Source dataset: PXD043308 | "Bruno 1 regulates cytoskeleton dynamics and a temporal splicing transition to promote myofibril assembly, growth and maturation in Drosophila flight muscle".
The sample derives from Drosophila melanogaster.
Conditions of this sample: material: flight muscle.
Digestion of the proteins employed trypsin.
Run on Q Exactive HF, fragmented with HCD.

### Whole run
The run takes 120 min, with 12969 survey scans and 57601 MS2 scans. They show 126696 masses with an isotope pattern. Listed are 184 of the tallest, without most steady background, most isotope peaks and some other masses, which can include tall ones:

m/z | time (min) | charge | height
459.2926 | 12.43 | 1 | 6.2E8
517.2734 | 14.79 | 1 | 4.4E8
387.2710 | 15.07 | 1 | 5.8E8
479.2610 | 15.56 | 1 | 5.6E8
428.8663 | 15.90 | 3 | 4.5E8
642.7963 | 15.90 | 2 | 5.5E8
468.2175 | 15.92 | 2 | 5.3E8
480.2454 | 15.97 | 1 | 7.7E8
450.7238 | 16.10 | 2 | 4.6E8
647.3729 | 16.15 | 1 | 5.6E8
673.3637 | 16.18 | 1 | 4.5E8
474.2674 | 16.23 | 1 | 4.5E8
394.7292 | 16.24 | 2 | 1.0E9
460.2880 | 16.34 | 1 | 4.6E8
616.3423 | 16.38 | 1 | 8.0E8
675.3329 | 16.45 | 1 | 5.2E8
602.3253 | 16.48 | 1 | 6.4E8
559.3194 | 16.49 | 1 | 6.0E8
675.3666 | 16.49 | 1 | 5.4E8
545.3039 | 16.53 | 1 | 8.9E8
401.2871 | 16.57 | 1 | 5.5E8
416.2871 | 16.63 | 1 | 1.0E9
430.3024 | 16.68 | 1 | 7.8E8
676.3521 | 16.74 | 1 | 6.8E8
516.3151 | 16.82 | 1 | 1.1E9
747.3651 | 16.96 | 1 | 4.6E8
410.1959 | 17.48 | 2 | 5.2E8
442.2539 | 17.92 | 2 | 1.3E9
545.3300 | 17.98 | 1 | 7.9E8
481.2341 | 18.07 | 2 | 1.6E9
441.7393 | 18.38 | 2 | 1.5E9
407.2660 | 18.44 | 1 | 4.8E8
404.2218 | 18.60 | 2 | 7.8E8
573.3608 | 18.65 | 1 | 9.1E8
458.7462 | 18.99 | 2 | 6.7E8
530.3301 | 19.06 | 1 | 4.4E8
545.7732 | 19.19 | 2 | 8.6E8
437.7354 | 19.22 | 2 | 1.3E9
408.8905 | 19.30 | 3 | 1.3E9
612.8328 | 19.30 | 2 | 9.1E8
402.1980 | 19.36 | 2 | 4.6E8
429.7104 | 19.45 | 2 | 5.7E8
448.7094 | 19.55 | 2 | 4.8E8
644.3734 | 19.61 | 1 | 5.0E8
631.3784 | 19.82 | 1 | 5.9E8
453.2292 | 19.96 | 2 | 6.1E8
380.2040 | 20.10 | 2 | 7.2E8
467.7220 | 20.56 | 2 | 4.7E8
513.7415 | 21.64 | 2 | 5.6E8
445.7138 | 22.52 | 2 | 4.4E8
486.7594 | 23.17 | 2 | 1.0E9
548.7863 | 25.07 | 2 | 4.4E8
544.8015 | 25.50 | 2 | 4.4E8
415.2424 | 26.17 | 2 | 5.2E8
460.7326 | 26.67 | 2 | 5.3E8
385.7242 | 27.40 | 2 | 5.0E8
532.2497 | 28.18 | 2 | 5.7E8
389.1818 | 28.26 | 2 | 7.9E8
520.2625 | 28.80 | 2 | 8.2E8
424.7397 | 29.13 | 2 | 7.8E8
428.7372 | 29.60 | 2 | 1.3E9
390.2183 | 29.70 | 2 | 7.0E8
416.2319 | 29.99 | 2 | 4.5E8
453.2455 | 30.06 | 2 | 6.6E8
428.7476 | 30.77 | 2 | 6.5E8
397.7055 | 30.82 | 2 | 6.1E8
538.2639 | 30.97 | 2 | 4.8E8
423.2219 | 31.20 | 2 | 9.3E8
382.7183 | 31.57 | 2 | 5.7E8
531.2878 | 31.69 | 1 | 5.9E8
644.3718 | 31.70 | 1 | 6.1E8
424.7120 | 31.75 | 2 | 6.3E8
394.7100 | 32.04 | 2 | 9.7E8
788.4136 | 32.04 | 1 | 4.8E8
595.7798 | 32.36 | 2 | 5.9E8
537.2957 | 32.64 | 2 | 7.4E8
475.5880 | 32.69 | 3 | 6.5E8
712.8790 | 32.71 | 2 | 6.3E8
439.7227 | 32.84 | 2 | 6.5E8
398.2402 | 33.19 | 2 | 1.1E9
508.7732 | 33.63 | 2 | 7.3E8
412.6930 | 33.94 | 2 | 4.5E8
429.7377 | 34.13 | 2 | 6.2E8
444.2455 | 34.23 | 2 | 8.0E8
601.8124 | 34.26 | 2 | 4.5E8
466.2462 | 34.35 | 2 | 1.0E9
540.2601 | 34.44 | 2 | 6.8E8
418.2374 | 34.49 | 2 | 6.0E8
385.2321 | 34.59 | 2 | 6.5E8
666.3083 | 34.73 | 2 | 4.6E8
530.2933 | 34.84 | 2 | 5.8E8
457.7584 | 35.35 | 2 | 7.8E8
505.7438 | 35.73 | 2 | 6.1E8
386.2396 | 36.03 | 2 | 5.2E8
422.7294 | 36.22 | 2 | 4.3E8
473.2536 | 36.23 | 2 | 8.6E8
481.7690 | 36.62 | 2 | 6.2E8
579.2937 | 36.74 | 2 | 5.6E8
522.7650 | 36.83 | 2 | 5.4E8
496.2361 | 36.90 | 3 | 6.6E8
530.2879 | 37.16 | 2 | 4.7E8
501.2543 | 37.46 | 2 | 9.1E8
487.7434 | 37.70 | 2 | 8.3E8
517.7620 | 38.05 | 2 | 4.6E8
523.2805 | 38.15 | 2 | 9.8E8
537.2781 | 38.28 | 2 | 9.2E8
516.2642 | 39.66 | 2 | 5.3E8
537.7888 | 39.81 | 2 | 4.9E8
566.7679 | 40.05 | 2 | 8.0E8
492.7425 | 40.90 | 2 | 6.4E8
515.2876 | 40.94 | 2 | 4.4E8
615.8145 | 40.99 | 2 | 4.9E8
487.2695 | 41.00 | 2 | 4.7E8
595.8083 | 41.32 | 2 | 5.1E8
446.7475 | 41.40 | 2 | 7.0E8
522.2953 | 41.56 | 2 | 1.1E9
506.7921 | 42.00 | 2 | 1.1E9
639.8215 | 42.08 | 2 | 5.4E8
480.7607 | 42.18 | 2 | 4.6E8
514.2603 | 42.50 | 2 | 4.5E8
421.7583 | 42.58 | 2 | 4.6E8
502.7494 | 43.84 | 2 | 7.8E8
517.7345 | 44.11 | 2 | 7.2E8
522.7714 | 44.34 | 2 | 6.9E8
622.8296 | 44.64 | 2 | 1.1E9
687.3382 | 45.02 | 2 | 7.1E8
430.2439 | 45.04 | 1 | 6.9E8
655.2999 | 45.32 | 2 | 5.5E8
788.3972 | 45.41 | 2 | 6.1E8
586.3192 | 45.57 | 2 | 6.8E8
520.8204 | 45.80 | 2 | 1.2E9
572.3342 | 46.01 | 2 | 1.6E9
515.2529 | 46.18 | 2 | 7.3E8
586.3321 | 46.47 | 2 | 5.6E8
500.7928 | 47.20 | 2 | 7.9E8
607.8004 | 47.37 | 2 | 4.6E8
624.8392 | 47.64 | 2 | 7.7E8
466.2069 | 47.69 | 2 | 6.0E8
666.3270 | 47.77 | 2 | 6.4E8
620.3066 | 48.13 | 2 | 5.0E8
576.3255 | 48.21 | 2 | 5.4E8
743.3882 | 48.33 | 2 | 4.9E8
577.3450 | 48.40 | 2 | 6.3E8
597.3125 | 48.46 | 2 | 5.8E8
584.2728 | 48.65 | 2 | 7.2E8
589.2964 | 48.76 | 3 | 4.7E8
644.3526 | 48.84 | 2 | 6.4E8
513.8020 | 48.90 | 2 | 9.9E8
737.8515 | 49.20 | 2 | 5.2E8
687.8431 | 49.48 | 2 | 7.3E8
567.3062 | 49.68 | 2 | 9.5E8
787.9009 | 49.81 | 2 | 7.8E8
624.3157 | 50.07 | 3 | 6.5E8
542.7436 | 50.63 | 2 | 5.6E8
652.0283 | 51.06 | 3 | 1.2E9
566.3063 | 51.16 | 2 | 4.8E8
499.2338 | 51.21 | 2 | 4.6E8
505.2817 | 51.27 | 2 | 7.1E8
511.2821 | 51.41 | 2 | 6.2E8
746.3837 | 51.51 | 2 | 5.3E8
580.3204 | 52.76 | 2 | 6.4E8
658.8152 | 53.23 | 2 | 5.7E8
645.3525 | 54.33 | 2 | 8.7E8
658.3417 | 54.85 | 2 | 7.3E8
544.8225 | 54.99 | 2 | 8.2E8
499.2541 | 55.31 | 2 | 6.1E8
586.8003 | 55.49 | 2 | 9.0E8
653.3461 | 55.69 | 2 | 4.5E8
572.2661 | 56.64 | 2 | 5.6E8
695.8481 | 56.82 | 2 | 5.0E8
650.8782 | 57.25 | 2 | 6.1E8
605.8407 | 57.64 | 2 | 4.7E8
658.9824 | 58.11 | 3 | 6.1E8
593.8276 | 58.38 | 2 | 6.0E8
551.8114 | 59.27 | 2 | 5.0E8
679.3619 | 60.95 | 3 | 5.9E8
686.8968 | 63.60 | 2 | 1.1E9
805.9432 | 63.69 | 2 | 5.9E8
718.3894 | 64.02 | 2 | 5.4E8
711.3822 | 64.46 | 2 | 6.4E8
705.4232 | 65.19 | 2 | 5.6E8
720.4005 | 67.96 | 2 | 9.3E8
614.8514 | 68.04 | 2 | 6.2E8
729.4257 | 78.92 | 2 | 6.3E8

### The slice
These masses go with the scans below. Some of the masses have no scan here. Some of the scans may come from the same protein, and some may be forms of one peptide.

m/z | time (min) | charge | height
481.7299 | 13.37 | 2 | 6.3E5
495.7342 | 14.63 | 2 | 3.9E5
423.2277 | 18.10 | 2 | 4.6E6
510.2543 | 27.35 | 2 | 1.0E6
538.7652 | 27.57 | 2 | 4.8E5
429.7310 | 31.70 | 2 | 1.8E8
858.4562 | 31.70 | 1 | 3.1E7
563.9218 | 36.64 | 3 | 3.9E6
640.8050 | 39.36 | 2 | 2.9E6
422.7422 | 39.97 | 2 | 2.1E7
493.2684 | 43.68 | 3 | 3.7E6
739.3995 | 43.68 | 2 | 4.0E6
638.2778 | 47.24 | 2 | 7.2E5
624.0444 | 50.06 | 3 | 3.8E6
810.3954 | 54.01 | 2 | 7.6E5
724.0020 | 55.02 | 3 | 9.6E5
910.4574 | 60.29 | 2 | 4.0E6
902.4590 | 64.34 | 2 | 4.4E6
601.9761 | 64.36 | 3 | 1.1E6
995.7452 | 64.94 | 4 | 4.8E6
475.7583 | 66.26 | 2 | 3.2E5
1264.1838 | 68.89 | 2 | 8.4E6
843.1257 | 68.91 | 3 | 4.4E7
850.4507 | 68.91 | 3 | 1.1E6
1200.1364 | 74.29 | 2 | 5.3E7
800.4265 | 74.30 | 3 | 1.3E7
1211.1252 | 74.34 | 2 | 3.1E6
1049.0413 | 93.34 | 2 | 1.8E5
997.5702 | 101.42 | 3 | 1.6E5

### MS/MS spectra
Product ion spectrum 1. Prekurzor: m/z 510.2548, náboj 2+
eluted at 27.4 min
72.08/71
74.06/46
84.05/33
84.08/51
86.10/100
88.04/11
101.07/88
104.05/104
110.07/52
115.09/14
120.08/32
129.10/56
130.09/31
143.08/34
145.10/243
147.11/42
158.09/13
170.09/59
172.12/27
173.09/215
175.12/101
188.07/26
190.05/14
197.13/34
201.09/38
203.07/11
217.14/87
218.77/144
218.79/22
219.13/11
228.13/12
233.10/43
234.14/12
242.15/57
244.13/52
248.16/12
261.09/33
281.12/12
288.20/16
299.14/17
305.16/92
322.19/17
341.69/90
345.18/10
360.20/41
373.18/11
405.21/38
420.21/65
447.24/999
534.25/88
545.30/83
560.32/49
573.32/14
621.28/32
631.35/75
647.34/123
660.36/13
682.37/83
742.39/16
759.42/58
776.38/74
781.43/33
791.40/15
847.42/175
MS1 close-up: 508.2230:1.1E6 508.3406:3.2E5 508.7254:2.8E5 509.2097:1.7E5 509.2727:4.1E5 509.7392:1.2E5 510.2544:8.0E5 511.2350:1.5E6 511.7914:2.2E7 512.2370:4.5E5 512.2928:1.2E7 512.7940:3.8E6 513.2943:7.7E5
Assignments:
ion	m/z
y1 +R	175.12
y3 +TE	405.21
y4 +E	534.25
y5 +I	647.34
y6 +E	776.38
y7 +A	847.42
b2 +TA	173.09
b3 +A	244.13
b4 +E	373.18
y1-NH3	158.09
a1	74.06
a2	145.10
a4	345.18
imm E-H2O	84.05
imm L/I	86.10
Suggested sequence: TAAEIETER 99%

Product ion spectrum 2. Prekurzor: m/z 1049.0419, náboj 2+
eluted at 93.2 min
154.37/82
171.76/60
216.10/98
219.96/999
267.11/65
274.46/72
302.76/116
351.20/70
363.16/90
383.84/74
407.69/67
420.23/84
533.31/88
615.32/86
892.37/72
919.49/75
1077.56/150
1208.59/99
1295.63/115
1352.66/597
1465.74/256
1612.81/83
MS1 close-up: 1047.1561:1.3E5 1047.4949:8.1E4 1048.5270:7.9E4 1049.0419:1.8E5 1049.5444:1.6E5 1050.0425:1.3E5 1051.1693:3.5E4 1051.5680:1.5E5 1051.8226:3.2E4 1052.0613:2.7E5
Assignments:
ion	m/z
y4	420.23
y5 +L	533.31
y9	919.49
y11 +SA	1077.56
y13 +SM	1295.63
y14 +G	1352.66
y15 +I	1465.74
y16 +F	1612.81
b6-NH3	615.32
int(NT)	216.10
Suggested sequence: GLVNTFIGSMSASAEVLAMAK 90%

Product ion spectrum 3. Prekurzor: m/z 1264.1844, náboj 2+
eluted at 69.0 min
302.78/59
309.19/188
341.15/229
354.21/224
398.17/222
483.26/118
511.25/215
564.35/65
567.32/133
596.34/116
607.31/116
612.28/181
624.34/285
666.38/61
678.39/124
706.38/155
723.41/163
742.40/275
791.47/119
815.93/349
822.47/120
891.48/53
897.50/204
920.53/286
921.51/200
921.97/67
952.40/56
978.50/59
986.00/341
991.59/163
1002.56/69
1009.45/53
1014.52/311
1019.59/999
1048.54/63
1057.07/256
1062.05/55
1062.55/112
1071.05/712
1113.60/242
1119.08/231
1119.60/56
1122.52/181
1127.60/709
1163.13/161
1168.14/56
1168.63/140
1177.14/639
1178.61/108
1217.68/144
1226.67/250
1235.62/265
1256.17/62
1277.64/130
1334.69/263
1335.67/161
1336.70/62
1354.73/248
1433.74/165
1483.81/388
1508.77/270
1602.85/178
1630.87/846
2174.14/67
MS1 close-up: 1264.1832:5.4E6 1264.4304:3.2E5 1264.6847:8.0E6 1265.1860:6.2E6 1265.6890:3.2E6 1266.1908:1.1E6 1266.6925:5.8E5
Assignments:
ion	m/z
y9	897.50
y13++	706.38
y14 +P	1508.77
y20	2174.14
b4	354.21
b6 +PL	564.35
b7 +N	678.39
b8 +L	791.47
b9 +E	920.53
b10 +V	1019.59
b12 +PT	1217.68
b13 +H	1354.73
b14 +E	1483.81
b14++	742.40
b15 +F	1630.87
b15++	815.93
b18++ +PNE	986.00
b19++ +G	1014.52
b20++ +L	1071.05
b21++ +L	1127.60
b22++ +V	1177.14
b23++ +V	1226.67
y22-NH3++	1163.13
b10-NH3	1002.56
b20-H2O++	1062.05
b20-NH3++	1062.55
b21-NH3++	1119.08
b22-H2O++	1168.14
b22-NH3++	1168.63
a10	991.59
int(PNE)	341.15
int(PNEG)	398.17
int(PNEGL)	511.25
int(PLNLE)	567.32
int(PTHEF)	612.28
int(PNEGLL)	624.34
int(PLNLEV)	666.38
Suggested sequence: KGPAPLNLEVPTHEFPNEGLLVVG 99%

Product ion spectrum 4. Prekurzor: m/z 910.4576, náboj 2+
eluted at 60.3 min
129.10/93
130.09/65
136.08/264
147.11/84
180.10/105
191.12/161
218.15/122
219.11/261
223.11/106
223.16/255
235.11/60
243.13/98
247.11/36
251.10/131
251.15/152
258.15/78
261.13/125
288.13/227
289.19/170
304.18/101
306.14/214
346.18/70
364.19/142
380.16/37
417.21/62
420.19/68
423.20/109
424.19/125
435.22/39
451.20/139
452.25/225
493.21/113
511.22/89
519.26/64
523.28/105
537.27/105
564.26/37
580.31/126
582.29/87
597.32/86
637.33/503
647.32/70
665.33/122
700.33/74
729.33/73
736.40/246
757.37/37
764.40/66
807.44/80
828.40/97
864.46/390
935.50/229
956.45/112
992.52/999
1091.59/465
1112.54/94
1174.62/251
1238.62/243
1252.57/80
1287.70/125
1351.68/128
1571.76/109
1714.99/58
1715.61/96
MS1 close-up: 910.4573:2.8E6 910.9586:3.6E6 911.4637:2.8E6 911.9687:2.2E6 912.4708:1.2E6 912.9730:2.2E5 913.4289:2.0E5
Assignments:
ion	m/z
y1 +K	147.11
y2 +A	218.15
y3 +A	289.19
y4 +Y	452.25
y6 +GA	580.31
y7 +G	637.33
y8 +V	736.40
y9 +A	807.44
y10 +G	864.46
y11 +A	935.50
y12 +G	992.52
y13 +V	1091.59
y14 +M(ox)	1238.62
b2 +AF	219.11
b3 +S	306.14
b5 +YL	582.29
b6 +M(ox)	729.33
b7 +V	828.40
b9 +GA	956.45
y1-H2O	129.10
y1-NH3	130.09
y4-NH3	435.22
y14-CH4SO	1174.62
y15-CH4SO	1287.70
b3-H2O	288.13
b4-H2O	451.20
b6-CH4SO	665.33
b7-CH4SO	764.40
a2	191.12
int(SY-CO)	223.11
int(FS)	235.11
int(M(ox)V)	247.11
int(SY)	251.10
int(LM(ox))	261.13
int(SYL-H2O)	346.18
int(SYL)	364.19
int(YLM(ox))	424.19
int(SYLM(ox))	511.22
imm Y	136.08
Suggested sequence: AFSYLM(ox)VGAGAVGGAYAAK 99%

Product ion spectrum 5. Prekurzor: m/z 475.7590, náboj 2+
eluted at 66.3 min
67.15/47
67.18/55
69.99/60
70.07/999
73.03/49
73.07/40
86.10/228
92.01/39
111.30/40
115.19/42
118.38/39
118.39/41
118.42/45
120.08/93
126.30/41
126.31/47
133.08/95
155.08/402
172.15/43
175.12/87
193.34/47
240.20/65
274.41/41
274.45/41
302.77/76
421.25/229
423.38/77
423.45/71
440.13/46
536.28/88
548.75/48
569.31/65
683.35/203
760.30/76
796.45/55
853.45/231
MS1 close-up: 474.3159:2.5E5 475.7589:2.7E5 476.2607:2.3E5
Assignments:
ion	m/z
y1 +R	175.12
y3 +VF	421.25
y4 +D	536.28
y5 +F	683.35
y7 +GL	853.45
b2 +PG	155.08
imm P	70.07
imm L/I	86.10
imm F	120.08
Suggested sequence: PGLFDVFR 99%

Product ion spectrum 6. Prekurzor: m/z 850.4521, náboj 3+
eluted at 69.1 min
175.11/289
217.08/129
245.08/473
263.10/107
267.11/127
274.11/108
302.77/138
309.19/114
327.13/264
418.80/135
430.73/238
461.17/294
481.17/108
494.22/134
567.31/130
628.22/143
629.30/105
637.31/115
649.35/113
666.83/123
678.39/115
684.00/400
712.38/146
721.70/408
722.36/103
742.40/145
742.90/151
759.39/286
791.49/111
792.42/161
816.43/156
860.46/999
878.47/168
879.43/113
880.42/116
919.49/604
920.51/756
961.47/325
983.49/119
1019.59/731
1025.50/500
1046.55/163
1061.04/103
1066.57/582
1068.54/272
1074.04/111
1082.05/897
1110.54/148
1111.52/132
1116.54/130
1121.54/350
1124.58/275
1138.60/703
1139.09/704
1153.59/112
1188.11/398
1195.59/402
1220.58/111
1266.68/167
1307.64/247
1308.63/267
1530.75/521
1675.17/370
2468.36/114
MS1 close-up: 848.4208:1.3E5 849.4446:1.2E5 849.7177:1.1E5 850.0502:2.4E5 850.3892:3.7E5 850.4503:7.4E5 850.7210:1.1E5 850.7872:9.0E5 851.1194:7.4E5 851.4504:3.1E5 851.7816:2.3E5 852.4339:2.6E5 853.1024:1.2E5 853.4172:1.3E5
Compared with scan 3, this peptide measures about 21.98 Da heavier. Shared peaks include scan 3's b7, b8, b9, b10 and b14++. Moved by the same mass, divided by the ion's charge: that scan's b19++ to 1025.50, b20++ to 1082.05, b21++ to 1138.60, b22++ to 1188.11, y9 to 919.49.
Assignments:
ion	m/z
y2 +VG	175.11
y9	919.49
y10 +F	1066.57
y11 +E	1195.59
y12++ +H	666.83
y14 +PT	1530.75
b7	678.39
b8 +L	791.49
b9 +E	920.51
b10 +V	1019.59
b14++	742.40
b19++	1025.50
b20++ +L	1082.05
b21++ +L	1138.60
b22++ +V	1188.11
b14++ 13C	742.90
Suggested sequence: KGPAPLNLEVPTHEFPNEGLLVVG with a sodium ion in place of a proton (+21.982 Da); the site is not settled 90%

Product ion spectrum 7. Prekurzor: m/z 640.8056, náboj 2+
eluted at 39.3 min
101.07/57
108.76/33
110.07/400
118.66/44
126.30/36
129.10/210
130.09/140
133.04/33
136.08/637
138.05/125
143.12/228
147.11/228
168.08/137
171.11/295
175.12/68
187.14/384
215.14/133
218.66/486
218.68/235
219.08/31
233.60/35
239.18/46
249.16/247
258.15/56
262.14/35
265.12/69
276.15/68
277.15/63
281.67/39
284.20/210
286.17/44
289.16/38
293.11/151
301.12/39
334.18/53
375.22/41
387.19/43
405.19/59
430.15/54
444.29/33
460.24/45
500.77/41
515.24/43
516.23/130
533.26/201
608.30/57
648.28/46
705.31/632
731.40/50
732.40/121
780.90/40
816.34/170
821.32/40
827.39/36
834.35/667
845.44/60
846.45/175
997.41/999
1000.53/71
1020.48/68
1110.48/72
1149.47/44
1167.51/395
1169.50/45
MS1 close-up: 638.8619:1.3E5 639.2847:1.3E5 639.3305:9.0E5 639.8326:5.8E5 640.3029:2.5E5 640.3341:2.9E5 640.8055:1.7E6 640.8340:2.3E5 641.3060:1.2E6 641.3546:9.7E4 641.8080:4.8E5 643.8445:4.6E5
Assignments:
ion	m/z
y1 +K	147.11
y2 +E	276.15
y3 +E	405.19
y4 +Q	533.26
y5 +D	648.28
y6 +G	705.31
y7 +E	834.35
y8 +Y	997.41
y9 +I	1110.48
y10 +G	1167.51
b2 +IG	171.11
b3 +I	284.20
y1-H2O	129.10
y1-NH3	130.09
y2-H2O	258.15
y3-H2O	387.19
y4-H2O	515.24
y4-NH3	516.23
y7-H2O	816.34
a2	143.12
int(IY-CO)	249.16
int(YE-CO)	265.12
int(IY)	277.15
int(YE)	293.11
int(GIY)	334.18
int(EGDQ)	430.15
imm Q	101.07
imm Y	136.08
Suggested sequence: IGIYEGDQEEK 99%

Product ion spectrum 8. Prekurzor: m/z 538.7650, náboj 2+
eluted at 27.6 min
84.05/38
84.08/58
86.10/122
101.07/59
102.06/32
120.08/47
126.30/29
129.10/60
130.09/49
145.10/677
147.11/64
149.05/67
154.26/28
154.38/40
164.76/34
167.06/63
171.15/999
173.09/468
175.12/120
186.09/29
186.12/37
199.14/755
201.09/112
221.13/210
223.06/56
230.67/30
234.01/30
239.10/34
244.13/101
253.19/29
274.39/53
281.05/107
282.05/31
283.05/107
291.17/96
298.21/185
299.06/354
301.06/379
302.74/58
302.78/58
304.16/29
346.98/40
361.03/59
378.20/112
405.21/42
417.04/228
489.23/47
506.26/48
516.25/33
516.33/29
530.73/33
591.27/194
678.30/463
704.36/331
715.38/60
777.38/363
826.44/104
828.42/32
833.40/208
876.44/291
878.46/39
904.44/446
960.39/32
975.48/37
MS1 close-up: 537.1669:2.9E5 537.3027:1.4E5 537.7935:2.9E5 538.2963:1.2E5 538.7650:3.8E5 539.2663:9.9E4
Against scan 1, this peptide measures about 57.02 Da heavier. The peaks in common include that scan's b2, b3, y1 and y3. Shifted by that mass: scan 1's y4 to 591.27, y5 to 704.36, y6 to 833.40, y7 to 904.44.
Assignments:
ion	m/z
y1 +R	175.12
y2 +E	304.16
y3 +T	405.21
y4 +E(cam)	591.27
y5 +I	704.36
y6 +E	833.40
y7 +A	904.44
y8 +A	975.48
b2 +TA	173.09
b3 +A	244.13
a2	145.10
imm E-H2O	84.05
imm L/I	86.10
imm E	102.06
Suggested sequence: TAAEIE(cam)TER 90%

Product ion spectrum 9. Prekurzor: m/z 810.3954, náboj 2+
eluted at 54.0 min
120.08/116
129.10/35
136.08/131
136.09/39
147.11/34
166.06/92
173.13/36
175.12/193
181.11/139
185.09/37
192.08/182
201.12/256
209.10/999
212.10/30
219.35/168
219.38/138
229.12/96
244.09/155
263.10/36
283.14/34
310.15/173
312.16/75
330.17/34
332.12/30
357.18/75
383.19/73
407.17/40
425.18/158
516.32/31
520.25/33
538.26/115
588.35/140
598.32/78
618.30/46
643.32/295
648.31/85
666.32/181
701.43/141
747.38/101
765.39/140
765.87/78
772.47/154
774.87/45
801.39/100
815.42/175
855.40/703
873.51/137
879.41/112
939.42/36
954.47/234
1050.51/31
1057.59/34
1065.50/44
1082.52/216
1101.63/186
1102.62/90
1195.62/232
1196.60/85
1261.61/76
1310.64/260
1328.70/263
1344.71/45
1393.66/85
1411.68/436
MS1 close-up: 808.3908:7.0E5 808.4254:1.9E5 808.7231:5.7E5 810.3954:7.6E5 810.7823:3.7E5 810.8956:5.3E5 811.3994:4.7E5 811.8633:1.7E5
Assignments:
ion	m/z
y1 +R	175.12
y5	643.32
y7 +PD	855.40
y8 +V	954.47
y9 +Q	1082.52
y10 +L	1195.62
y11 +D	1310.64
y12 +T	1411.68
y13++ +H	774.87
b2 +AH	209.10
b3 +T	310.15
b4 +D	425.18
b5 +L	538.26
b6 +Q	666.32
b7 +V	765.39
y9-NH3	1065.50
y12-H2O	1393.66
y13-H2O++	765.87
b4-H2O	407.17
b5-H2O	520.25
b6-H2O	648.31
b7-H2O	747.38
a2	181.11
parent-H2O++	801.39
int(DL-CO)	201.12
int(DL)	229.12
int(DF)	263.10
int(VPD)	312.16
int(TDL)	330.17
int(DLQ)	357.18
imm F	120.08
imm Y	136.08
Suggested sequence: AHTDLQVPDFSAYR 99%

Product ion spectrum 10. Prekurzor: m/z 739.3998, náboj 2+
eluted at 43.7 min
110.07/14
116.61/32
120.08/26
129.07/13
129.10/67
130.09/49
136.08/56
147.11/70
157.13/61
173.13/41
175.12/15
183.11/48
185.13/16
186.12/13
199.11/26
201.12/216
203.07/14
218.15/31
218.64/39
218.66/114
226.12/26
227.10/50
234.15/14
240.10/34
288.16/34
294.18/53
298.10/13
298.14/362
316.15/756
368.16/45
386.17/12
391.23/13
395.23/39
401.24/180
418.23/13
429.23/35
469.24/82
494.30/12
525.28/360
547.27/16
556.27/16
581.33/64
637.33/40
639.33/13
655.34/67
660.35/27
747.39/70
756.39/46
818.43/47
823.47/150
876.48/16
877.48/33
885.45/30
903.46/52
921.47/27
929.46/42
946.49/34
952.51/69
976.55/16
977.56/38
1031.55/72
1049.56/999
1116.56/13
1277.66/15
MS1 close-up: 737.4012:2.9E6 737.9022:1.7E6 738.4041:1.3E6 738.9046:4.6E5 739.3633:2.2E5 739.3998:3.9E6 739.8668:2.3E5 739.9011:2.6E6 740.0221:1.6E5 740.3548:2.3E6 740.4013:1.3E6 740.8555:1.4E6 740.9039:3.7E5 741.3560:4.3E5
Assignments:
ion	m/z
y1 +K	147.11
y2 +F	294.18
y3 +T	395.23
y4 +V	494.30
y5 +S	581.33
y7 +GK(cam)	823.47
y8 +E	952.51
y9 +P	1049.56
y9++	525.28
y11 +DI	1277.66
y11++	639.33
b2 +LS	201.12
b3 +D	316.15
b4 +I	429.23
y1-H2O	129.10
y1-NH3	130.09
y9-H2O	1031.55
b2-H2O	183.11
b3-H2O	298.14
a2	173.13
a3	288.16
a4	401.24
int(PE-CO)	199.11
int(SD)	203.07
int(PE)	227.10
int(PEGK(cam))	469.24
int(PEGK(cam)S)	556.27
int(PEGK(cam)SV)	655.34
imm F	120.08
Suggested sequence: LSDIPEGK(cam)SVTFK 75%

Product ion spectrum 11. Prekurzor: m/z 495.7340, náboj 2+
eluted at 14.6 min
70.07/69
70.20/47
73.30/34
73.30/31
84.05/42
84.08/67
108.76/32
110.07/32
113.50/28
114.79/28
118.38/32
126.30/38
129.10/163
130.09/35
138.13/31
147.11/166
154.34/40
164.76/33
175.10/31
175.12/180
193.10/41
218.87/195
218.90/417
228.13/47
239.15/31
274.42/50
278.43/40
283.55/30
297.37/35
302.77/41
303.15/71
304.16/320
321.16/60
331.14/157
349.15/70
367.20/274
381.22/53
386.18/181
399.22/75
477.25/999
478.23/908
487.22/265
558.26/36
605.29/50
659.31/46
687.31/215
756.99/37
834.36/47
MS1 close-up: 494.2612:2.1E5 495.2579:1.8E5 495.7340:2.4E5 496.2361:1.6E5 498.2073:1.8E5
Assignments:
ion	m/z
y1 +R	175.12
y2 +E	304.16
y5 +TAE	605.29
y5++	303.15
y7 +ND	834.36
b3 +RND	386.18
b4 +T	487.22
b5 +A	558.26
b6 +E	687.31
a6	659.31
imm E-H2O	84.05
Suggested sequence: RNDTAEER 99%

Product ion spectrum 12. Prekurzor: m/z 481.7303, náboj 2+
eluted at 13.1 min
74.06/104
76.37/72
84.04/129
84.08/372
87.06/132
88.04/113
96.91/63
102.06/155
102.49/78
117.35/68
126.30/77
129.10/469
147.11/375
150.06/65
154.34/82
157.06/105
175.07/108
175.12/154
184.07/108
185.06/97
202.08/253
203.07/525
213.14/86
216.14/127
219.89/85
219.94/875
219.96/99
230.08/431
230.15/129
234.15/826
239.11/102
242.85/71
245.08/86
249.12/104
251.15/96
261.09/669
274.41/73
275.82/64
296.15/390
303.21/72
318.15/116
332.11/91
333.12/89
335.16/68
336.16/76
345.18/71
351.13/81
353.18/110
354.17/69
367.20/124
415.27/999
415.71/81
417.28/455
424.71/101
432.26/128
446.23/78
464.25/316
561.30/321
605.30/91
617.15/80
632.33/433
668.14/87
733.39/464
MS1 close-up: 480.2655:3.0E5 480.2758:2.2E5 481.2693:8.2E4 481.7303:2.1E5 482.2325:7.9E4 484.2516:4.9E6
Assignments:
ion	m/z
y1 +K	147.11
y2 +R	303.21
y3 +E	432.26
y4 +E	561.30
y5 +A	632.33
y6 +T	733.39
y6++	367.20
y7++ +D	424.71
b2 +ND	230.08
y1-H2O	129.10
y7-H2O++	415.71
a1	87.06
a2	202.08
imm T	74.06
imm E-H2O	84.04
imm K-NH3	84.08
imm D	88.04
imm E	102.06
Suggested sequence: NDTAEERK 99%

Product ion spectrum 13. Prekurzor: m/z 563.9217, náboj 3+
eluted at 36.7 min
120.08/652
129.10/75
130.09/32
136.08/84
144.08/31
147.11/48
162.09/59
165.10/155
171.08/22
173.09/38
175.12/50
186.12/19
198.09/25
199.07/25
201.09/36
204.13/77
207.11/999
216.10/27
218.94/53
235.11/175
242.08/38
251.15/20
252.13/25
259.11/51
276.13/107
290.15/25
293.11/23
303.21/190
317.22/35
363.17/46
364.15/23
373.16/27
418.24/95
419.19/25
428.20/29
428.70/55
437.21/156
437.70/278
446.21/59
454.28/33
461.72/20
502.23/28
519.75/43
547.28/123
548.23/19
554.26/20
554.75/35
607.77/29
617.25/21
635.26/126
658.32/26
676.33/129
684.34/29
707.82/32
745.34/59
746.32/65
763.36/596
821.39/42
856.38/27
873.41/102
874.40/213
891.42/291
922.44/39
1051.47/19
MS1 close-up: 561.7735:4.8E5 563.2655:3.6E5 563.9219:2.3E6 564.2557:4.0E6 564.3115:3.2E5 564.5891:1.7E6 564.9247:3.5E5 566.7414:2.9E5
Assignments:
ion	m/z
y1 +K	147.11
y2 +G	204.13
y3 +L	317.22
y4 +H	454.28
y6 +DD	684.34
y7 +H	821.39
y8 +T	922.44
y8++	461.72
y10++ +YE	607.77
y12++ +AE	707.82
b2 +FQ	276.13
y1-H2O	129.10
y1-NH3	130.09
y2-H2O	186.12
b2-NH3	259.11
imm F	120.08
imm Y	136.08
Suggested sequence: FQAEYETHDDHLGK 99%

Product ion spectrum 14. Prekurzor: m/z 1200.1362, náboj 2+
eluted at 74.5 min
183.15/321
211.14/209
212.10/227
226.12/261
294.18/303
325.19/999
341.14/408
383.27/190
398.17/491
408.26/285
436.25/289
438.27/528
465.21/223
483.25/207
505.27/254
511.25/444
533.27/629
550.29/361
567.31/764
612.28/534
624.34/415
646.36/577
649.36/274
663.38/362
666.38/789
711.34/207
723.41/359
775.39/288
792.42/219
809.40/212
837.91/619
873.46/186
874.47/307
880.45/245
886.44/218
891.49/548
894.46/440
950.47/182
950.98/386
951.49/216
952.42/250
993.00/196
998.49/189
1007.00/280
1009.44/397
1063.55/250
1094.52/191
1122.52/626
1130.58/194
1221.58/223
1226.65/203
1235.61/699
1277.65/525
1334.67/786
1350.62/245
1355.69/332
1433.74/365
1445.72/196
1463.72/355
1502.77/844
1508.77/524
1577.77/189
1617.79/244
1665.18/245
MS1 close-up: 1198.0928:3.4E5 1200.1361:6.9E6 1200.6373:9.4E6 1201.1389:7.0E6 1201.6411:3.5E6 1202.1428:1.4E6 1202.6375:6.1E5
Compared with scan 3, the neutral mass is about 128.10 Da lighter. The peaks in common include scan 3's y14. Shifted by that mass: that scan's b4 to 226.12 (b3 here), b6 to 436.25 (b5 here), b7 to 550.29 (b6 here), b8 to 663.38 (b7 here), b9 to 792.42 (b8 here).
Assignments:
ion	m/z
y14	1508.77
b3 +GPA	226.12
b5 +PL	436.25
b6 +N	550.29
b7 +L	663.38
b8 +E	792.42
b9 +V	891.49
b12 +PTH	1226.65
b13 +E	1355.69
b14 +F	1502.77
b18++	950.47
b19++ +L	1007.00
b20++ +L	1063.55
b6-NH3	533.27
b7-NH3	646.36
b8-NH3	775.39
b9-NH3	874.47
b19-NH3++	998.49
a5	408.26
int(PLN)	325.19
int(PNE)	341.14
int(GLLV)	383.27
int(PNEG)	398.17
int(PLNL)	438.27
int(PTHE)	465.21
int(PNEGL)	511.25
int(PLNLE)	567.31
int(PTHEF)	612.28
int(PNEGLL)	624.34
int(PLNLEV)	666.38
b18++ 13C	950.98
Suggested sequence: GPAPLNLEVPTHEFPNEGLLVVG 99%

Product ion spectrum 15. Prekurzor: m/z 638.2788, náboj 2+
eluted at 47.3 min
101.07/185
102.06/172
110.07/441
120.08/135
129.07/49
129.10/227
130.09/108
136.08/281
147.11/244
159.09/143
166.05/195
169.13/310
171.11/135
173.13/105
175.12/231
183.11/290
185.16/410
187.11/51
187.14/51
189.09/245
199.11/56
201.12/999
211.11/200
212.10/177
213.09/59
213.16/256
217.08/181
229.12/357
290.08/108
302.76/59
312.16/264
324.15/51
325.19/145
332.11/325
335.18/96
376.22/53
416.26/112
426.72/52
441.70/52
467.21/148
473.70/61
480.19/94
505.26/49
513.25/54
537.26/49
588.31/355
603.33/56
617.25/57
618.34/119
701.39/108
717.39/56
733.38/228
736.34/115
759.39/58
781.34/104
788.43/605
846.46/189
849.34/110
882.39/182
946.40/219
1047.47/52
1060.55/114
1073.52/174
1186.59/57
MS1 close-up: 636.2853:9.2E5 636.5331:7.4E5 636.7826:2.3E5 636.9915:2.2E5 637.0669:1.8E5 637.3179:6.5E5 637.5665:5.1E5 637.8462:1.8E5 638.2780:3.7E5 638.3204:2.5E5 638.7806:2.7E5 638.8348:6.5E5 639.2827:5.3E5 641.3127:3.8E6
Assignments:
ion	m/z
y1 +M(ox)	166.05
y3 +WQ	480.19
y4 +H	617.25
y6 +TM	849.34
y7 +P	946.40
y7++	473.70
b2 +EV	229.12
y7-CH4SO	882.39
y7-CH4SO++	441.70
b2-H2O	211.11
b3-H2O	312.16
a1	102.06
a2	201.12
int(PTMH)	467.21
int(PTMHWQ)	781.34
imm Q	101.07
imm H	110.07
imm W	159.09
Suggested sequence: EVTPTMHWQM(ox) 99%

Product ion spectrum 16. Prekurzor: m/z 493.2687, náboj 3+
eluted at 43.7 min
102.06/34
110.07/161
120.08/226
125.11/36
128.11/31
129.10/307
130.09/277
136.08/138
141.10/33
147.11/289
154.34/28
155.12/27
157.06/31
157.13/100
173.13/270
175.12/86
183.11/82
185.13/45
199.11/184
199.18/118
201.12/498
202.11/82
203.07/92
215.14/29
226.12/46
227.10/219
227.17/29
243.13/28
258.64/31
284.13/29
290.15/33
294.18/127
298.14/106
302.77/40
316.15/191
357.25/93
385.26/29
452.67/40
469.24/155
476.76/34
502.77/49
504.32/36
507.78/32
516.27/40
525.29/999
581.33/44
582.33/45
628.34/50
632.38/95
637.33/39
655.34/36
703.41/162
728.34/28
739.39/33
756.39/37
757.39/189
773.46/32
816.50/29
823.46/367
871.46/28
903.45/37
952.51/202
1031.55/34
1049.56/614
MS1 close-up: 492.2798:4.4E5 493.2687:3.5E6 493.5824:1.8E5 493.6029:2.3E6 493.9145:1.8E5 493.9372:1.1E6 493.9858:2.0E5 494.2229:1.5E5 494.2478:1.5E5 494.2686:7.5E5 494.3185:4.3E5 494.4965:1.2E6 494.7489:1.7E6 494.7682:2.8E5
Assignments:
ion	m/z
y1 +K	147.11
y2 +F	294.18
y5 +SVT	581.33
y7 +GK(cam)	823.46
y8 +E	952.51
y9 +P	1049.56
y9++	525.29
b2 +LS	201.12
b3 +D	316.15
y1-H2O	129.10
y1-NH3	130.09
y9-H2O	1031.55
b2-H2O	183.11
b3-H2O	298.14
a2	173.13
int(PE-CO)	199.11
int(SD)	203.07
int(PE)	227.10
int(PEG)	284.13
int(PEGK(cam))	469.24
int(PEGK(cam)SV)	655.34
imm E	102.06
imm F	120.08
Suggested sequence: LSDIPEGK(cam)SVTFK 75%

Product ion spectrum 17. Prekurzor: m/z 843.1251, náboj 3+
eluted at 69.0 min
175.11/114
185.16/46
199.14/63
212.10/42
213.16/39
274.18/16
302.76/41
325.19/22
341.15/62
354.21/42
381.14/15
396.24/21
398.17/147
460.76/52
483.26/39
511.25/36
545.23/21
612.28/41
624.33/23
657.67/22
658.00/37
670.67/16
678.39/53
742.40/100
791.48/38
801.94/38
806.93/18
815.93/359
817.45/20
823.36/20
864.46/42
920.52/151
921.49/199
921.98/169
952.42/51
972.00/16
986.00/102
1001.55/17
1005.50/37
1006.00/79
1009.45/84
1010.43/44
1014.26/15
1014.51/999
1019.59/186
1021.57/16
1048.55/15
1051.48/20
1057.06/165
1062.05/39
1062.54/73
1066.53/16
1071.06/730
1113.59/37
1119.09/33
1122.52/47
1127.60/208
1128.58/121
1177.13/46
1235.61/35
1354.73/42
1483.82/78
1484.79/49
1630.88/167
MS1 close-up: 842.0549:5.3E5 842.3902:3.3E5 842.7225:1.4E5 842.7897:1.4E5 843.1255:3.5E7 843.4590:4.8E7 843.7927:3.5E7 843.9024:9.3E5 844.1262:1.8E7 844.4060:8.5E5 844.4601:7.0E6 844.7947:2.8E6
Same neutral mass as scan 3, in a different charge state and at about the same time. Shared peaks include scan 3's b14++, b15, b15++, b18++, b19++, b20++, b21++ and b22++.
Assignments:
ion	m/z
y2 +VG	175.11
y3 +V	274.18
b4	354.21
b7 +PLN	678.39
b8 +L	791.48
b8++	396.24
b9 +E	920.52
b9++	460.76
b10 +V	1019.59
b13 +PTH	1354.73
b14++ +E	742.40
b15 +F	1630.88
b15++	815.93
b16++ +P	864.46
b17++ +N	921.49
b18++ +E	986.00
b19++ +G	1014.51
b20++ +L	1071.06
b21++ +L	1127.60
b22++ +V	1177.13
b15-H2O++	806.93
b19-H2O++	1005.50
b19-NH3++	1006.00
b20-H2O++	1062.05
b20-NH3++	1062.54
b21-NH3++	1119.09
int(LV-CO)	185.16
int(VV)	199.14
int(PN)	212.10
int(LV)	213.16
int(PLN)	325.19
int(PNE)	341.15
int(PNEG)	398.17
int(PTHEF)	612.28
int(PNEGLL)	624.33
Suggested sequence: KGPAPLNLEVPTHEFPNEGLLVVG 99%

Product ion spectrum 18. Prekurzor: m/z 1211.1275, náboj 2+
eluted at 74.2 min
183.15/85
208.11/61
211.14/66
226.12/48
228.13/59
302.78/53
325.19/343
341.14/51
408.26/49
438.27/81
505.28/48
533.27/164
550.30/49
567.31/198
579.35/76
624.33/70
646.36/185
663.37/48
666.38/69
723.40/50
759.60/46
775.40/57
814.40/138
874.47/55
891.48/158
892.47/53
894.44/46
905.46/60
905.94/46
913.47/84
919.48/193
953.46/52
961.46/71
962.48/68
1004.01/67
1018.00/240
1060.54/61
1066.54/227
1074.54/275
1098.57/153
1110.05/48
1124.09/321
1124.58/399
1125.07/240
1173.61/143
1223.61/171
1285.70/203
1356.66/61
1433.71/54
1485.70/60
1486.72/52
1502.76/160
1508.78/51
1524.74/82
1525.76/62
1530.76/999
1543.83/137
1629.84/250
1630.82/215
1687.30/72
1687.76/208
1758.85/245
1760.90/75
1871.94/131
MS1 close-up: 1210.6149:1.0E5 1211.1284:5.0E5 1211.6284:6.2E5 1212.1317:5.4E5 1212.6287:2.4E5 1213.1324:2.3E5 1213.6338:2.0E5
Against scan 14, the neutral mass is about 21.98 Da heavier. Shared peaks include that scan's b3, b6, b7, b9 and b14. Shifted by that mass, divided by the ion's charge: that scan's b18++ to 961.46, b19++ to 1018.00, b20++ to 1074.54, y14 to 1530.76.
Assignments:
ion	m/z
y9	919.48
y10 +F	1066.54
y13 +THE	1433.71
y14 +P	1530.76
y15 +V	1629.84
y16 +E	1758.85
y17 +L	1871.94
y20++ +PLN	1098.57
b3 +GPA	226.12
b6 +PLN	550.30
b7 +L	663.37
b9 +EV	891.48
b14	1502.76
b18++	961.46
b19++ +L	1018.00
b20++ +L	1074.54
b21++ +V	1124.09
b22++ +V	1173.61
y21-H2O++	1125.07
b3-H2O	208.11
b6-NH3	533.27
b7-NH3	646.36
b8-NH3	775.40
b9-NH3	874.47
int(PL-CO)	183.15
int(PL)	211.14
int(LN)	228.13
int(PLN)	325.19
int(PLNL)	438.27
int(PLNLE)	567.31
int(PLNLEV)	666.38
Suggested sequence: GPAPLNLEVPTHEFPNEGLLVVG with a sodium ion in place of a proton (+21.982 Da); the site is not settled 90%

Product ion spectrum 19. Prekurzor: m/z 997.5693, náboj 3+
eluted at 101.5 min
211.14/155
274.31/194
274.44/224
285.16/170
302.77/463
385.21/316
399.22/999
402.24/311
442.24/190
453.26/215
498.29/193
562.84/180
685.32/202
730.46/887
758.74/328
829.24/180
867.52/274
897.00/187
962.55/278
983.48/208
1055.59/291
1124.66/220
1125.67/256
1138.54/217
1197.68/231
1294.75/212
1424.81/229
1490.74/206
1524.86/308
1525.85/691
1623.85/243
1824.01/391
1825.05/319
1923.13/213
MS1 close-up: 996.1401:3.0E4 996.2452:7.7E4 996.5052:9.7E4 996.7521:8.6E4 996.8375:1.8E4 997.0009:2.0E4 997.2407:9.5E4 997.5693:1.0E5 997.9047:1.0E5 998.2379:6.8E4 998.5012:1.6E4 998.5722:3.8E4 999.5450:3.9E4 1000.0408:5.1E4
Assignments:
ion	m/z
y6	730.46
y7 +H	867.52
y12	1424.81
y13 +T	1525.85
y16 +SLV	1825.05
y17++ +V	962.55
y18++ +W	1055.59
y21++ +GVQ	1197.68
b4	399.22
b5 +V	498.29
int(GVQ)	285.16
Suggested sequence: AIVDVVGVQWVSLVTEN(deam)LLSHPFVVLR 85%

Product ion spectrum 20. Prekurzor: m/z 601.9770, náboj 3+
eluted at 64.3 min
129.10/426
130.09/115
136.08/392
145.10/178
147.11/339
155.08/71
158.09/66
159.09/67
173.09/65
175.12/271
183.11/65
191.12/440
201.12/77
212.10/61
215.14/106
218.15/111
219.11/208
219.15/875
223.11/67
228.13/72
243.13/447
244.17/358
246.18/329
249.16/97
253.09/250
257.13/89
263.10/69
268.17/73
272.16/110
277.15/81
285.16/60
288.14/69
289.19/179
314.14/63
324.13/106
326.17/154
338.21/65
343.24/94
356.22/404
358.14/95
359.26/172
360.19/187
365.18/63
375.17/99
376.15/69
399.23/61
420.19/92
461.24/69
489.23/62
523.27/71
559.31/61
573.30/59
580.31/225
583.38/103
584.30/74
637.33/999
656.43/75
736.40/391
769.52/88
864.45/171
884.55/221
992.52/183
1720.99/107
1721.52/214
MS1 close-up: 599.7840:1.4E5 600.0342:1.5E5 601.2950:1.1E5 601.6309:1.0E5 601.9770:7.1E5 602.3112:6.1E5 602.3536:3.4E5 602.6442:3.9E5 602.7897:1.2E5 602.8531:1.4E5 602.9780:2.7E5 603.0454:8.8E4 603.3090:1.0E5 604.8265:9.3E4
Relative to scan 4, the neutral mass is about 15.99 Da lighter. Recurring here: that scan's y1, y2, y3, y6, y7, y8, y10 and y12.
Assignments:
ion	m/z
y1 +K	147.11
y2 +A	218.15
y3 +A	289.19
y3++	145.10
y6 +GAY	580.31
y7 +G	637.33
y8 +V	736.40
y10 +GA	864.45
y12 +GA	992.52
b2 +AF	219.11
y1-H2O	129.10
y1-NH3	130.09
y2-NH3	201.12
y3-NH3	272.16
y8-NH3++	360.19
b3-H2O	288.14
a2	191.12
int(VGA)	228.13
int(GAGA)	257.13
int(VGAG)	285.16
imm Y	136.08
Suggested sequence: AFSYLMVGAGAVGGAYAAK 99%

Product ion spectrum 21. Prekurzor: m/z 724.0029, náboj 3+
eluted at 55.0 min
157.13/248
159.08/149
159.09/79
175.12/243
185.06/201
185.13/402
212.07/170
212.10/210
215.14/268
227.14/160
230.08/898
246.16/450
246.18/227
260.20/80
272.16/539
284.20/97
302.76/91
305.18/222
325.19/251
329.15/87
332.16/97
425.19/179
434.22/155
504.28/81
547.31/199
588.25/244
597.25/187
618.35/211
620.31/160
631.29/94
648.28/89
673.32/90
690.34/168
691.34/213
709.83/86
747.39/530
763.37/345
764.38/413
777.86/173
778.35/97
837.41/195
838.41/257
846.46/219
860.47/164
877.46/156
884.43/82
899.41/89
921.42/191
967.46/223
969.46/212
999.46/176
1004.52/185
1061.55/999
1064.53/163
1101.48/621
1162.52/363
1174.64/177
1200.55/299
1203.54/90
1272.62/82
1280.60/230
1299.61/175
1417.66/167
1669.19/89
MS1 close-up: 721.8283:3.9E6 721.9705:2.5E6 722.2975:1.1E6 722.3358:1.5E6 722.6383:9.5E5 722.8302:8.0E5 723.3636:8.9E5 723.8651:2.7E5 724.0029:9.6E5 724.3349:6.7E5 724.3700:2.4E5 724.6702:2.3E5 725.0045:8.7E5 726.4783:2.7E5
Assignments:
ion	m/z
y3 +SAK	305.18
y4 +E	434.22
y5 +I	547.31
y6 +A	618.35
y7 +E	747.39
y8 +V	846.46
y10 +SM	1064.53
y12 +SE	1280.60
y13 +H	1417.66
y14++ +H	777.86
y16++ +TW	921.42
b2 +DN	230.08
b3 +V	329.15
b10++	597.25
b2-H2O	212.07
b10-H2O++	588.25
int(TWH)	425.19
imm W	159.09
Suggested sequence: DNVTWHHSESMVEAIESAK 99%

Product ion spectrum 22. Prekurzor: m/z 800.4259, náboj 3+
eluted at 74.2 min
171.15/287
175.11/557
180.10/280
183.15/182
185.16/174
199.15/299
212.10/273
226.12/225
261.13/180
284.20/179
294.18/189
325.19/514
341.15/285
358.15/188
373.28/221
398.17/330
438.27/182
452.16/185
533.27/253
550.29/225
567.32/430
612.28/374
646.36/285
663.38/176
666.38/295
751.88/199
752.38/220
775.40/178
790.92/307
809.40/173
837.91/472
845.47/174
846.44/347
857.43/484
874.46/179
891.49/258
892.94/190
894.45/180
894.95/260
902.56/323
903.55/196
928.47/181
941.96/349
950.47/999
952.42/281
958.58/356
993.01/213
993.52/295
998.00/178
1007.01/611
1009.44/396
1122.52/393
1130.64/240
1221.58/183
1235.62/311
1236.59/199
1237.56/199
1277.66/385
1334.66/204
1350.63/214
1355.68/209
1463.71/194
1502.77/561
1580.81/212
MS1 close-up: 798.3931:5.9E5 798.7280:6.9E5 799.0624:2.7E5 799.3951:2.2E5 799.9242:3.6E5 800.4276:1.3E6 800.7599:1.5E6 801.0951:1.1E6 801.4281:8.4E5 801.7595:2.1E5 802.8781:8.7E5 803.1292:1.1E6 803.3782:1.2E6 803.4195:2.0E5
The same neutral mass as scan 14, in a different charge state and at about the same time. Recurring here: scan 14's b3, b6, b7, b9, b13, b14, b18++ and b19++.
Assignments:
ion	m/z
y2 +VG	175.11
b3 +GPA	226.12
b6 +PLN	550.29
b7 +L	663.38
b9 +EV	891.49
b13	1355.68
b14 +F	1502.77
b14++	751.88
b16++ +PN	857.43
b18++ +EG	950.47
b19++ +L	1007.01
b6-NH3	533.27
b7-NH3	646.36
b8-NH3	775.40
b9-NH3	874.46
b18-NH3++	941.96
b19-H2O++	998.00
int(GLL)	284.20
int(PLN)	325.19
int(PNE)	341.15
int(PLNL)	438.27
int(PLNLE)	567.32
int(PTHEF)	612.28
int(PLNLEV)	666.38
b14++ 13C	752.38
Suggested sequence: GPAPLNLEVPTHEFPNEGLLVVG 90%

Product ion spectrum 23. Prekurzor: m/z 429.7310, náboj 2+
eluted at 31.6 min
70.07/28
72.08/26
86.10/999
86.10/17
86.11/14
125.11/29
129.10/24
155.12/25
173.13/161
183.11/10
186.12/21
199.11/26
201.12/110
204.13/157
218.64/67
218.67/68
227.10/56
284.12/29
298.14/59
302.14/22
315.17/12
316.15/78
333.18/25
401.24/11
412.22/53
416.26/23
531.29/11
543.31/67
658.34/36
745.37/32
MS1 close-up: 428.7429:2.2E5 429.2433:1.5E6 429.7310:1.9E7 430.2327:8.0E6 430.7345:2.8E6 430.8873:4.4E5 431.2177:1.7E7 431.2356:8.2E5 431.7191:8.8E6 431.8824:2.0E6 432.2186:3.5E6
Assignments:
ion	m/z
y2 +GK	204.13
y3 +E	333.18
y5 +IP	543.31
y6 +D	658.34
y7 +S	745.37
b2 +LS	201.12
b3 +D	316.15
y1-H2O	129.10
y2-H2O	186.12
y3-H2O	315.17
y4-H2O	412.22
b2-H2O	183.11
b3-H2O	298.14
a2	173.13
int(PE-CO)	199.11
int(PE)	227.10
int(PEG)	284.12
imm P	70.07
imm L/I	86.10
Suggested sequence: LSDIPEGK 99%

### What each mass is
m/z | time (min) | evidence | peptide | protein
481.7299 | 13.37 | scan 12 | NDTAEERK | RFeSP
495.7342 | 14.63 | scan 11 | RNDTAEER | RFeSP
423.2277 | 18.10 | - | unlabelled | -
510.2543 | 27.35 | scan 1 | TAAEIETER | RFeSP
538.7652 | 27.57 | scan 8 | TAAEIE(cam)TER | RFeSP
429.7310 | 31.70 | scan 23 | LSDIPEGK | RFeSP
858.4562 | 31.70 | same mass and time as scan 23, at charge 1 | LSDIPEGK | RFeSP
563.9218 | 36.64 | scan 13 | FQAEYETHDDHLGK | Slc25A46a
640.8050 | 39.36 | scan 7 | IGIYEGDQEEK | wdp
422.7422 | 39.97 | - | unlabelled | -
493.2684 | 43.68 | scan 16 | LSDIPEGK(cam)SVTFK (uncertain) | RFeSP, if the peptide is right
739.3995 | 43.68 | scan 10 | LSDIPEGK(cam)SVTFK (uncertain) | RFeSP, if the peptide is right
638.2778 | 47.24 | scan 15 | EVTPTMHWQM(ox) | Fbp2
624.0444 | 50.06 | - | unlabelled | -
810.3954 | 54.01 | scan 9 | AHTDLQVPDFSAYR | RFeSP
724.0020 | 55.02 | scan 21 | DNVTWHHSESMVEAIESAK | Fbp2
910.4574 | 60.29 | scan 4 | AFSYLM(ox)VGAGAVGGAYAAK | RFeSP
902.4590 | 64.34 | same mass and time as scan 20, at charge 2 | AFSYLMVGAGAVGGAYAAK | RFeSP
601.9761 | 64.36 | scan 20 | AFSYLMVGAGAVGGAYAAK | RFeSP
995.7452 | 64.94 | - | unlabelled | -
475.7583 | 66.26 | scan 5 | PGLFDVFR | Slc25A46a
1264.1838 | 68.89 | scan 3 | KGPAPLNLEVPTHEFPNEGLLVVG | RFeSP
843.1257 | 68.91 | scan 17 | KGPAPLNLEVPTHEFPNEGLLVVG | RFeSP
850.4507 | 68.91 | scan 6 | KGPAPLNLEVPTHEFPNEGLLVVG with a sodium ion in place of a proton (+21.982 Da) (unlocalised) | RFeSP
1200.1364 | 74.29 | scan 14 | GPAPLNLEVPTHEFPNEGLLVVG | RFeSP
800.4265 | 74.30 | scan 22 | GPAPLNLEVPTHEFPNEGLLVVG | RFeSP
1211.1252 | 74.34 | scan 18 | GPAPLNLEVPTHEFPNEGLLVVG, carrying a sodium ion in place of a proton (+21.982 Da) at an undetermined site | RFeSP
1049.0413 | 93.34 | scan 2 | GLVNTFIGSMSASAEVLAMAK | RFeSP
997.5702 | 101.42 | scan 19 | AIVDVVGVQWVSLVTEN(deam)LLSHPFVVLR | Slc25A46a

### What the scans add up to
- Scans 1, 2, 3, 4, 6, 8, 9, 11, 12, 14, 17, 18, 20, 22 and 23: 9 peptides of Cytochrome b-c1 complex subunit Rieske, mitochondrial (RFeSP, Q9VQ29). These scans cover residues 36-49, 59-107, 112-119, 136-144 and 207-230 of its 230 residues. Scans 10 and 16 may belong here too.
- Scans 5, 13 and 19: 3 peptides of GH15472p (Slc25A46a, Q9VXK8). These scans cover residues 12-25, 56-82 and 192-199 of its 421 residues.
- Scans 15 and 21: 2 peptides of Fat body protein 2 (Fbp2, P54398). These scans cover residues 196-214 and 247-256 of its 256 residues.